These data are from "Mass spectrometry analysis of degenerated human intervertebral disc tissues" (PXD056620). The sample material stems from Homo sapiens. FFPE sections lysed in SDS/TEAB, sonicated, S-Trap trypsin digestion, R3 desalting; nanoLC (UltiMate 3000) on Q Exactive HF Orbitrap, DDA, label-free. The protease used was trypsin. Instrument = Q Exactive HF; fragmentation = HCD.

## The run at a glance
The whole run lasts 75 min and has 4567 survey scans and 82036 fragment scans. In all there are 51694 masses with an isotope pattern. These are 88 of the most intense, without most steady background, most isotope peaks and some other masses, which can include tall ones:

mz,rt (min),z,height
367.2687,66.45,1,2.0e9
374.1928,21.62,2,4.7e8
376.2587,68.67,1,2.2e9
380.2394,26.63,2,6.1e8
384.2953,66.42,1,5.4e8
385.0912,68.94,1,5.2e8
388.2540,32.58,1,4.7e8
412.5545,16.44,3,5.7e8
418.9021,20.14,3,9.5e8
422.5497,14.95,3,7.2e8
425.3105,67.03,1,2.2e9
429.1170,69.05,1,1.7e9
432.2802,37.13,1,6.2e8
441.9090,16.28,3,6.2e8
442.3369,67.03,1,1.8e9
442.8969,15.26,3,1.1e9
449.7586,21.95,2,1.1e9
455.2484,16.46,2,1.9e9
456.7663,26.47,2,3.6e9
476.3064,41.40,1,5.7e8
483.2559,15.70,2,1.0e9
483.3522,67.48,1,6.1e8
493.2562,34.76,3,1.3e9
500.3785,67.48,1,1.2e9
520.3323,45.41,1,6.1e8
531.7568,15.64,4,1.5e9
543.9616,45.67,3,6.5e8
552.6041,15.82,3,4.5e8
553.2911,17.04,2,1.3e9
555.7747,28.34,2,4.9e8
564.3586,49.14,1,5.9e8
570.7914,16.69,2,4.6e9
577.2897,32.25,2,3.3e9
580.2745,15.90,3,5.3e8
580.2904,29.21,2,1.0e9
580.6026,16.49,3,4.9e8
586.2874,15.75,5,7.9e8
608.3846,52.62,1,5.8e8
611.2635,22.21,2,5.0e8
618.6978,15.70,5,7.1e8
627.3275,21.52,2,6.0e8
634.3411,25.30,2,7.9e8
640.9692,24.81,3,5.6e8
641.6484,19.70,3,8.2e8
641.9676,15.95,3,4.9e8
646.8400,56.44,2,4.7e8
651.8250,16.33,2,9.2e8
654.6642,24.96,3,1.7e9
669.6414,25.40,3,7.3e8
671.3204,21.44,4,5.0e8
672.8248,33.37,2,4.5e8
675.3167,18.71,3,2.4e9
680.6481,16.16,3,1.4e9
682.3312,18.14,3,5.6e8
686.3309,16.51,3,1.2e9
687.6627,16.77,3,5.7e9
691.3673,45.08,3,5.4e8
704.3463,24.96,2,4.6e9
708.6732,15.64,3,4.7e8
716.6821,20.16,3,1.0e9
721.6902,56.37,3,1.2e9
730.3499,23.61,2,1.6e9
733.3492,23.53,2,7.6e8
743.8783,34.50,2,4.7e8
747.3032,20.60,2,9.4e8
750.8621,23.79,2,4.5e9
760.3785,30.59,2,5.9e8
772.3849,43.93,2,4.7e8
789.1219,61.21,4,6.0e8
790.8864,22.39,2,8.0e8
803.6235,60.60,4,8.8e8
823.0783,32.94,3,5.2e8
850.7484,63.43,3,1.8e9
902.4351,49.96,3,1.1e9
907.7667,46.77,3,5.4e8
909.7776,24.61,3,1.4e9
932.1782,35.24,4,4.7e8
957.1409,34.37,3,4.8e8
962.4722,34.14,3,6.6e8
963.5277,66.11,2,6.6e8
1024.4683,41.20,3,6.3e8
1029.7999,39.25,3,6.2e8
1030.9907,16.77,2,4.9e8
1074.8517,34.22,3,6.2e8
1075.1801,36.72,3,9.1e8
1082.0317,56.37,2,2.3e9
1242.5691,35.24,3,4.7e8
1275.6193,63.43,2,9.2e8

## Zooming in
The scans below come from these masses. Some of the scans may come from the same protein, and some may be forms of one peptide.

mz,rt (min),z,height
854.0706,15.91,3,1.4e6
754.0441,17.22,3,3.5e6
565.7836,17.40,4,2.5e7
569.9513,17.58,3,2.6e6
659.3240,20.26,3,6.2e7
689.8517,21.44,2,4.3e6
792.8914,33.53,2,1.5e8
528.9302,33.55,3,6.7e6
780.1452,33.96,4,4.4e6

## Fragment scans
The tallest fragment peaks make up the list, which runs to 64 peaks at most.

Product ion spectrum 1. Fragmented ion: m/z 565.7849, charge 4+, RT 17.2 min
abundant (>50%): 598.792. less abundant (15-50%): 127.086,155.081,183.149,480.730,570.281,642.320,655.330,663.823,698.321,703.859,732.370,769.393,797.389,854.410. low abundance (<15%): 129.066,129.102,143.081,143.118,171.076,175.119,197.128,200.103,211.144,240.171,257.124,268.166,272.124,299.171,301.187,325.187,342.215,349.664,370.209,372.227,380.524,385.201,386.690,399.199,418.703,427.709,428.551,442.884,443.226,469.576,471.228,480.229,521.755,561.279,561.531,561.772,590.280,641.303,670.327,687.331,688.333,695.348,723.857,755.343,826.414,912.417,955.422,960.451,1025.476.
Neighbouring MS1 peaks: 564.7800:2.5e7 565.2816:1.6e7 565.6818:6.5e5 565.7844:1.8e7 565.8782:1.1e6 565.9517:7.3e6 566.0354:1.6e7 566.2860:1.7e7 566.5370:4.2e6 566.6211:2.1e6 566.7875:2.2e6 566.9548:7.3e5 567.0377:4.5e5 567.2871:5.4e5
Candidates:
- GARGEP[Oxidation]GGVGPIGPP[Oxidation]GERGAP[Oxidation]GNR [40%]
- anything else [60%]
Protein: Collagen alpha-1(II) chain (COL2A1, P02458), if the peptide is right
Labelled peaks: int(GP-CO) at 127.086; b(2)+ at 129.066; int(P[Oxidation]G-CO) at 143.081; int(GP) at 155.081; int(P[Oxidation]G) at 171.076; y(1)+ at 175.119; int(PI-CO) at 183.149; int(PI) at 211.144; y(5)-NH3++ at 257.124; int(GPI) at 268.166; int(GPIG) at 325.187; b(8)++ at 349.664; y(11)+++ at 380.524; b(9)++ at 399.199; b(10)-H2O++ at 418.703; b(10)++ at 427.709; y(14)+++ at 469.576; b(5)+ at 471.228; y(10)++ at 521.755; p-NH3++++ at 561.531; y(11)-NH3++ at 561.772; y(11)++ at 570.281; y(12)-NH3++ at 590.280; y(12)++ at 598.792; b(7)+ at 641.303; y(13)++ at 655.330; a(8)+ at 670.327; y(14)-NH3++ at 695.348; b(8)+ at 698.321; y(14)++ at 703.859; y(15)-NH3++ at 723.857; y(15)++ at 732.370; a(9)+ at 769.393; b(9)+ at 797.389; a(10)+ at 826.414; b(10)+ at 854.410; y(10)-NH3+ at 1025.476

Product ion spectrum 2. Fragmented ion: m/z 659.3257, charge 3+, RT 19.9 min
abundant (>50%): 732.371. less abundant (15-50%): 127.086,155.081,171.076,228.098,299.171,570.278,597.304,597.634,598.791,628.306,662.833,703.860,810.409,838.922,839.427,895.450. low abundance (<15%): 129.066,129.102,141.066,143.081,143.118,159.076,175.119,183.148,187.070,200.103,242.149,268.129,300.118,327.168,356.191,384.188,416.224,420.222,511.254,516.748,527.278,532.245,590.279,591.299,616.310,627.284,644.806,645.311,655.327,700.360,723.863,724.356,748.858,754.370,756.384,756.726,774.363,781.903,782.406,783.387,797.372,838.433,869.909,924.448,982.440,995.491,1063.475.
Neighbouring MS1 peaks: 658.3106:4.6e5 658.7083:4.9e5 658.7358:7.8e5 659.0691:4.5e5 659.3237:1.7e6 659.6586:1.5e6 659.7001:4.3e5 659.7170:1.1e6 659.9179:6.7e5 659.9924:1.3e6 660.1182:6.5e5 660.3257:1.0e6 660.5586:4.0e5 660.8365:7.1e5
Candidates:
- GEP[Oxidation]GGVGPIGPP[Oxidation]GERGAP[Oxidation]GNR [65%]
- anything else [35%]
Protein: Collagen alpha-1(II) chain (COL2A1, P02458), if the peptide is right
Labelled peaks: a(2)+ at 159.076; y(1)+ at 175.119; b(2)+ at 187.070; int(P[Oxidation]GG) at 228.098; int(GPP[Oxidation]) at 268.129; b(3)+ at 300.118; int(P[Oxidation]GGV) at 327.168; int(P[Oxidation]GGVG) at 384.188; y(11)++ at 570.278; y(12)-NH3++ at 590.279; y(19)+++ at 597.304; y(19)+++ 13C at 597.634; y(12)++ at 598.791; y(13)++ at 655.327; y(14)++ at 703.860; y(15)++ at 732.371; y(16)++ at 781.903; y(16)++ 13C at 782.406; y(17)++ at 810.409; y(18)++ at 838.922; y(18)++ 13C at 839.427; y(19)++ at 895.450

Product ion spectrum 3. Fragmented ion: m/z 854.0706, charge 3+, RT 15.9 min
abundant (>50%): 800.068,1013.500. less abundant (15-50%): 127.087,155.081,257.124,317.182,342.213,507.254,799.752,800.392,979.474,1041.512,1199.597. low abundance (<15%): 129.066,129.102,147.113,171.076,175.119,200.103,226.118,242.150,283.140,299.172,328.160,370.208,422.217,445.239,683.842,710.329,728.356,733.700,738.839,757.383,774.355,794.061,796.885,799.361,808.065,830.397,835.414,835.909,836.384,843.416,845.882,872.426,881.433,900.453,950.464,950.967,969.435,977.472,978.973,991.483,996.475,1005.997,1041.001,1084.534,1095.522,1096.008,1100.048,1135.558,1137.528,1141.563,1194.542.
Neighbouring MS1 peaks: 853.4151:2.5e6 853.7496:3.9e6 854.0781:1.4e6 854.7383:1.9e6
Candidates:
- GEQGP[Oxidation]KGEP[Oxidation]GPAGPQGAP[Oxidation]GPAGEEGKR [35%]
- anything else [65%]
Protein: Collagen alpha-1(II) chain (COL2A1, P02458), if the peptide is right
Labelled peaks: y(1)+ at 175.119; int(GPA) at 226.118; int(QGA) at 257.124; int(GPQ) at 283.140; int(GP[Oxidation]K) at 299.172; y(8)++ at 422.217; y(10)++ at 507.254; y(14)++ at 683.842; b(15)++ at 710.329; y(7)-H2O+ at 728.356; b(16)++ at 738.839; b(17)++ at 774.355; b(8)+ at 799.361; y(8)+ at 843.416; y(19)-H2O++ at 872.426; y(19)++ at 881.433; y(9)+ at 900.453; b(10)+ at 969.435; y(10)-NH3+ at 996.475; y(10)+ at 1013.500; y(11)+ at 1084.534; b(12)+ at 1137.528; y(12)+ at 1141.563; b(13)+ at 1194.542

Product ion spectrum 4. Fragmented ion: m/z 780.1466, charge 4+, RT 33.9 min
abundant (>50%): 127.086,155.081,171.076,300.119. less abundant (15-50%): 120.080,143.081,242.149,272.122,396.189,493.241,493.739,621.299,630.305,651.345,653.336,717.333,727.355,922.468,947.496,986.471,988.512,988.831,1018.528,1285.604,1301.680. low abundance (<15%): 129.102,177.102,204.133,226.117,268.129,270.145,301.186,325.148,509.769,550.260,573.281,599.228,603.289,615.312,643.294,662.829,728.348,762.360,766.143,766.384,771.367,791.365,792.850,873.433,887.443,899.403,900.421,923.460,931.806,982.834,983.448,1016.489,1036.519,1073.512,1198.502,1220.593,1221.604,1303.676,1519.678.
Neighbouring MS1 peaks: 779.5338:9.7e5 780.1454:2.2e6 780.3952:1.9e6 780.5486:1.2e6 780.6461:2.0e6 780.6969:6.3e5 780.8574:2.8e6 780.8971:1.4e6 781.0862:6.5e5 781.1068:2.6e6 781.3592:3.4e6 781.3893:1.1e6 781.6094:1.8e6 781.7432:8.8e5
Candidates:
- GPP[Oxidation]GPQGATGPLGP[Oxidation]KGQTGEP[Oxidation]GIAGFKGEQGPK [35%]
- anything else [65%]
Protein: Collagen alpha-1(II) chain (COL2A1, P02458), if the peptide is right
Labelled peaks: F immonium at 120.080; a(2)+ at 127.086; y(1)-H2O+ at 129.102; b(2)+ at 155.081; int(GIA) at 242.149; b(3)+ at 268.129; int(GEP[Oxidation]) at 300.119; y(3)+ at 301.186; b(4)+ at 325.148; int(P[Oxidation]GPQ) at 396.189; int(PP[Oxidation]GPQ) at 493.241; y(10)++ at 509.769; b(6)+ at 550.260; y(6)+ at 615.312; y(13)++ at 651.345; y(18)++ at 887.443; b(20)-NH3++ at 900.421; y(29)+++ at 931.806; y(9)+ at 947.496; y(10)+ at 1018.528; y(21)++ at 1036.519; y(13)+ at 1301.680

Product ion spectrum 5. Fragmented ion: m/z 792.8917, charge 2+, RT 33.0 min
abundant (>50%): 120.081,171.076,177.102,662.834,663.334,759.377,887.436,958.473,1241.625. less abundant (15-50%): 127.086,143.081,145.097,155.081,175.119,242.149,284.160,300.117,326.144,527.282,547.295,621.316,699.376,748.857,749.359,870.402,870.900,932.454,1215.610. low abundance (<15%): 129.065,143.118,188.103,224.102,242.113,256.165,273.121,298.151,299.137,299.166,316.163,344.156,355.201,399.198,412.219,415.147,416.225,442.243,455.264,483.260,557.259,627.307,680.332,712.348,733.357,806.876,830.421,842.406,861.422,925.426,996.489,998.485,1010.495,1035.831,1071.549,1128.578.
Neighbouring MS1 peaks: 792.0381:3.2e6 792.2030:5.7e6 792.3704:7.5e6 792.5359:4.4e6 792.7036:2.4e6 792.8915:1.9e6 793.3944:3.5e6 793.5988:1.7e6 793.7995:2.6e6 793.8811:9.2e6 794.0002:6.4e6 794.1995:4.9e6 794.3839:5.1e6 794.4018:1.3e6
Candidates:
- GSAGAP[Oxidation]GIAGAP[Oxidation]GFP[Oxidation]GPR [70%]
- anything else [30%]
Protein: Collagen alpha-1(II) chain (COL2A1, P02458), if the peptide is right
Labelled peaks: F immonium at 120.081; y(1)+ at 175.119; a(3)+ at 188.103; int(GAP[Oxidation]) at 242.113; int(GIA) at 242.149; b(4)+ at 273.121; int(P[Oxidation]GI) at 284.160; int(GAP[Oxidation]G) at 299.137; a(5)+ at 316.163; b(5)-H2O+ at 326.144; b(5)+ at 344.156; int(P[Oxidation]GIAG) at 412.219; y(4)+ at 442.243; y(13)++ at 621.316; b(8)+ at 627.307; b(9)-H2O+ at 680.332; y(16)-NH3++ at 712.348; y(7)+ at 759.377; y(8)+ at 830.421; y(9)-NH3+ at 870.402; y(9)+ at 887.436; y(10)+ at 958.473; y(11)+ at 1071.549; y(12)+ at 1128.578; y(13)+ at 1241.625

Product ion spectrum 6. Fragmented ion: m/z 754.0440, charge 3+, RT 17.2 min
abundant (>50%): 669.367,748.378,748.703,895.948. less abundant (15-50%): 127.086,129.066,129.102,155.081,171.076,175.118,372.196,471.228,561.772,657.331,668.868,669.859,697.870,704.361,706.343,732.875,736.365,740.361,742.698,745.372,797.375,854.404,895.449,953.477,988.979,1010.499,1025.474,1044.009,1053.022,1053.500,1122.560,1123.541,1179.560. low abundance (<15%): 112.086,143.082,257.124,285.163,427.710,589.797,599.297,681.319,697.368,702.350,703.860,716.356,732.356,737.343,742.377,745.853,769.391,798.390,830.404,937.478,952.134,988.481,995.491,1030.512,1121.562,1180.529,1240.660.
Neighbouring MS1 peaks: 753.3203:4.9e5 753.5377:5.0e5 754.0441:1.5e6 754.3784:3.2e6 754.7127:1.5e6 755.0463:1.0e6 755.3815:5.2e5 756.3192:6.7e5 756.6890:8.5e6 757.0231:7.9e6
Candidates:
- GARGEP[Oxidation]GGVGPIGPP[Oxidation]GERGAP[Oxidation]GNR [40%]
- anything else [60%]
Protein: Collagen alpha-1(II) chain (COL2A1, P02458), if the peptide is right
Labelled peaks: R-NH3 immonium at 112.086; b(2)+ at 129.066; y(1)+ at 175.118; y(5)-NH3++ at 257.124; b(3)+ at 285.163; y(7)++ at 372.196; b(10)++ at 427.710; b(5)+ at 471.228; y(11)-NH3++ at 561.772; y(12)-H2O++ at 589.797; b(15)-H2O++ at 657.331; y(14)++ at 703.860; y(14)++ 13C at 704.361; y(15)++ at 732.356; p-NH3+++ at 748.378; a(9)+ at 769.391; b(9)+ at 797.375; y(18)-NH3++ at 830.404; b(10)+ at 854.404; y(19)++ at 895.449; y(21)++ at 988.481; y(10)-NH3+ at 1025.474; b(13)+ at 1121.562; y(12)-NH3+ at 1179.560

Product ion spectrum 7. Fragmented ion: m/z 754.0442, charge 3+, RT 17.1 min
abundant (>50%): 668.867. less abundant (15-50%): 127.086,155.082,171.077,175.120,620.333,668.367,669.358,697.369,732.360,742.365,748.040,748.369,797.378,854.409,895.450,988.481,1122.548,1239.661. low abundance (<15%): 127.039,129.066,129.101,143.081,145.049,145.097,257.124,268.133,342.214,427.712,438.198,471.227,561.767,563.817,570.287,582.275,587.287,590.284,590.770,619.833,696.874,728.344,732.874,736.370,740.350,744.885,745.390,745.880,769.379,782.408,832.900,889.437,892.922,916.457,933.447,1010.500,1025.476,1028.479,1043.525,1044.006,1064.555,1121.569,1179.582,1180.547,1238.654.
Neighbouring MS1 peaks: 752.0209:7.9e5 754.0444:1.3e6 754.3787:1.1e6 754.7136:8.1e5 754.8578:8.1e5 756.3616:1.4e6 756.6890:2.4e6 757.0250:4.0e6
Candidates:
- GARGEP[Oxidation]GGVGPIGPP[Oxidation]GERGAP[Oxidation]GNR [40%]
- anything else [60%]
Protein: Collagen alpha-1(II) chain (COL2A1, P02458), if the peptide is right
Labelled peaks: b(2)+ at 129.066; y(1)+ at 175.120; y(5)-NH3++ at 257.124; b(10)++ at 427.712; b(5)+ at 471.227; y(11)-NH3++ at 561.767; y(11)++ at 570.287; y(6)+ at 587.287; y(12)-NH3++ at 590.284; y(15)++ at 732.360; p-H2O+++ at 748.040; p-NH3+++ at 748.369; b(9)+ at 797.378; b(10)+ at 854.409; b(20)-NH3++ at 892.922; y(19)++ at 895.450; b(11)-H2O+ at 933.447; y(21)++ at 988.481; y(10)-NH3+ at 1025.476; b(23)++ at 1043.525; b(12)+ at 1064.555; b(13)+ at 1121.569; y(11)-NH3+ at 1122.548

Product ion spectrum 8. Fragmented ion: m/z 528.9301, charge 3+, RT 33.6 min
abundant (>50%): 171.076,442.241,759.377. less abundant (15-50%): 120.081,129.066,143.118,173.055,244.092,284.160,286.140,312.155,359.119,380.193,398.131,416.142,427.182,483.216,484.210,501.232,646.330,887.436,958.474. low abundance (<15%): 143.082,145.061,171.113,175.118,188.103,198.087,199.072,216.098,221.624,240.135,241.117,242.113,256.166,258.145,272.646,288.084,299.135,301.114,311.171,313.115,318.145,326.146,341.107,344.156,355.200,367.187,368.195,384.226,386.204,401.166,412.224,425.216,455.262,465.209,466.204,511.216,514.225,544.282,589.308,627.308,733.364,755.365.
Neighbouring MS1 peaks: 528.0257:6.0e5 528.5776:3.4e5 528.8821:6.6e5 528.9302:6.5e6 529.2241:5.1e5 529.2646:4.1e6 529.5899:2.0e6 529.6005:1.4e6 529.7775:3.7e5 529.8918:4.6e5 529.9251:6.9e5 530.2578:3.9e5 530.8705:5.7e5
Candidates:
- GSAGAP[Oxidation]GIAGAP[Oxidation]GFP[Oxidation]GPR [70%]
- anything else [30%]
Protein: Collagen alpha-1(II) chain (COL2A1, P02458), if the peptide is right
Labelled peaks: F immonium at 120.081; int(AG) at 129.066; int(P[Oxidation]G-CO) at 143.082; int(GI-CO) at 143.118; b(2)+ at 145.061; int(P[Oxidation]G) at 171.076; int(GI) at 171.113; y(1)+ at 175.118; a(3)+ at 188.103; b(3)-H2O+ at 198.087; b(3)+ at 216.098; y(4)++ at 221.624; int(GAP[Oxidation]) at 242.113; int(P[Oxidation]GI) at 284.160; int(GAP[Oxidation]G) at 299.135; int(P[Oxidation]GF) at 318.145; b(5)-H2O+ at 326.146; b(5)+ at 344.156; y(7)++ at 380.193; y(4)-NH3+ at 425.216; y(4)+ at 442.241; b(7)+ at 514.225; y(5)+ at 589.308; b(8)+ at 627.308; y(6)+ at 646.330; b(10)+ at 755.365; y(7)+ at 759.377; y(9)+ at 887.436; y(10)+ at 958.474

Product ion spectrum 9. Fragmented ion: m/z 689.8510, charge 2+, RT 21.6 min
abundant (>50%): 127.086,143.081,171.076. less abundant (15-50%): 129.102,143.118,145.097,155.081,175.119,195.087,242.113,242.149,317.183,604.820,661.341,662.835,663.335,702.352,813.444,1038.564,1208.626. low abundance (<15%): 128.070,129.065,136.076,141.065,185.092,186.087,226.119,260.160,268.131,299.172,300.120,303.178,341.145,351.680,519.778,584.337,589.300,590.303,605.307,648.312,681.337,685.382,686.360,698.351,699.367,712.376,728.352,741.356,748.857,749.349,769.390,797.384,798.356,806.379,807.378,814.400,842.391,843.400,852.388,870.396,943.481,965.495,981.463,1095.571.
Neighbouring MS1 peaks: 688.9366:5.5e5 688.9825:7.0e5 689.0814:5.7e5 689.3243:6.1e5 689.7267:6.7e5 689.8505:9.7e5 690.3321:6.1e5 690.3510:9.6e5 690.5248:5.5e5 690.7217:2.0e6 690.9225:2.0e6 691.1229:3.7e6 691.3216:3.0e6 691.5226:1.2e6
Candidates:
- GP[Oxidation]P[Oxidation]GPQGATGPLGP[Oxidation]K [75%]
- anything else [25%]
Protein: Collagen alpha-1(II) chain (COL2A1, P02458), if the peptide is right
Labelled peaks: y(1)-H2O+ at 129.102; a(2)+ at 143.081; b(2)+ at 171.076; y(2)-H2O+ at 242.149; y(2)+ at 260.160; int(P[Oxidation]GP) at 268.131; y(3)-H2O+ at 299.172; y(3)+ at 317.183; b(4)+ at 341.145; y(11)++ at 519.778; y(6)+ at 584.337; y(13)++ at 604.820; y(14)++ at 661.341; p-NH3++ at 681.337; y(7)+ at 685.382; y(9)+ at 813.444; b(10)+ at 852.388; y(11)+ at 1038.564; y(12)+ at 1095.571; y(13)+ at 1208.626

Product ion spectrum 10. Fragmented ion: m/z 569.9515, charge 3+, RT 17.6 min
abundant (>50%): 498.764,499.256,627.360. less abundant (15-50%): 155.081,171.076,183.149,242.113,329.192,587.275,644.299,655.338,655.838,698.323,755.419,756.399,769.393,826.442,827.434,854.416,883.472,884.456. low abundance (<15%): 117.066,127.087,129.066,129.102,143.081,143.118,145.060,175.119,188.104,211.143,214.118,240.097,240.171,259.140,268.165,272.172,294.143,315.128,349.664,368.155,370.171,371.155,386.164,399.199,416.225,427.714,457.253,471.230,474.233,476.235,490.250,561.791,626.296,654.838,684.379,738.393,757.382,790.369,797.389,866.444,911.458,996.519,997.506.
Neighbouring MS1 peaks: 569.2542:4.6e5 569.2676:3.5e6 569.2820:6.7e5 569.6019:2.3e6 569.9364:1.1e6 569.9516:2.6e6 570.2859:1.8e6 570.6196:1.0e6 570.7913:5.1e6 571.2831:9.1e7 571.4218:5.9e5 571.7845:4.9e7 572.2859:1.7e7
Candidates:
- GARGEP[Oxidation]GGVGPIGP[Oxidation]P[Oxidation]GER [70%]
- anything else [30%]
Protein: Collagen alpha-1(II) chain (COL2A1, P02458), if the peptide is right
Labelled peaks: b(2)+ at 129.066; y(1)+ at 175.119; int(GGV) at 214.118; int(GPI) at 268.165; y(5)++ at 294.143; b(8)++ at 349.664; b(9)++ at 399.199; b(10)++ at 427.714; b(5)+ at 471.230; y(4)+ at 474.233; b(11)++ at 476.235; y(5)+ at 587.275; y(6)+ at 644.299; b(8)+ at 698.323; y(7)+ at 757.382; a(9)+ at 769.393; b(9)+ at 797.389; b(10)+ at 854.416; y(9)+ at 911.458

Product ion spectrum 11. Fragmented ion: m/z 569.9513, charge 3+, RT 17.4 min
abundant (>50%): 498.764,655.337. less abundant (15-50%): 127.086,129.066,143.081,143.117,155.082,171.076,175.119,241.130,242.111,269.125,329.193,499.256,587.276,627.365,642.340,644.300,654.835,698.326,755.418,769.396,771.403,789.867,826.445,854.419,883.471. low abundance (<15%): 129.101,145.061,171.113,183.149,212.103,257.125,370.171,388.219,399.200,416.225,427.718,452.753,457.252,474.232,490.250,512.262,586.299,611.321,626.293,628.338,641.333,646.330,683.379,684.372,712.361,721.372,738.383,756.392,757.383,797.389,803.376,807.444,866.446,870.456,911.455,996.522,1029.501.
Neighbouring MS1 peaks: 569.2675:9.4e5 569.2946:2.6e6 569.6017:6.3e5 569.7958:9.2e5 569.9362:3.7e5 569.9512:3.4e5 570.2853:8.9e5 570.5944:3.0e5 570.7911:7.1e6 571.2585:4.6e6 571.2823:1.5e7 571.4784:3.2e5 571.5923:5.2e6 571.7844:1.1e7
Candidates:
- GARGEP[Oxidation]GGVGPIGP[Oxidation]P[Oxidation]GER [55%]
- anything else [45%]
Protein: Collagen alpha-1(II) chain (COL2A1, P02458), if the peptide is right
Labelled peaks: b(2)+ at 129.066; y(1)+ at 175.119; b(9)++ at 399.200; y(8)++ at 427.718; y(4)+ at 474.232; y(5)+ at 587.276; y(6)-H2O+ at 626.293; y(6)+ at 644.300; b(8)+ at 698.326; y(7)+ at 757.383; a(9)+ at 769.396; b(9)+ at 797.389; b(10)+ at 854.419; y(9)+ at 911.455

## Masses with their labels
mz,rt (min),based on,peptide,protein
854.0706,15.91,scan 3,GEQGP[Oxidation]KGEP[Oxidation]GPAGPQGAP[Oxidation]GPAGEEGKR (only a guess),"COL2A1, if the peptide is right"
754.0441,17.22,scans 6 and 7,GARGEP[Oxidation]GGVGPIGPP[Oxidation]GERGAP[Oxidation]GNR (only a guess),"COL2A1, if the peptide is right"
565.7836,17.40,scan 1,GARGEP[Oxidation]GGVGPIGPP[Oxidation]GERGAP[Oxidation]GNR (only a guess),"COL2A1, if the peptide is right"
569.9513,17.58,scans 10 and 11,GARGEP[Oxidation]GGVGPIGP[Oxidation]P[Oxidation]GER (uncertain),"COL2A1, if the peptide is right"
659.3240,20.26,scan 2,GEP[Oxidation]GGVGPIGPP[Oxidation]GERGAP[Oxidation]GNR (uncertain),"COL2A1, if the peptide is right"
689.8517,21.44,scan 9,GP[Oxidation]P[Oxidation]GPQGATGPLGP[Oxidation]K (uncertain),"COL2A1, if the peptide is right"
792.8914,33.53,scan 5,GSAGAP[Oxidation]GIAGAP[Oxidation]GFP[Oxidation]GPR (uncertain),"COL2A1, if the peptide is right"
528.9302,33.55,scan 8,GSAGAP[Oxidation]GIAGAP[Oxidation]GFP[Oxidation]GPR (uncertain),"COL2A1, if the peptide is right"
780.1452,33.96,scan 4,GPP[Oxidation]GPQGATGPLGP[Oxidation]KGQTGEP[Oxidation]GIAGFKGEQGPK (only a guess),"COL2A1, if the peptide is right"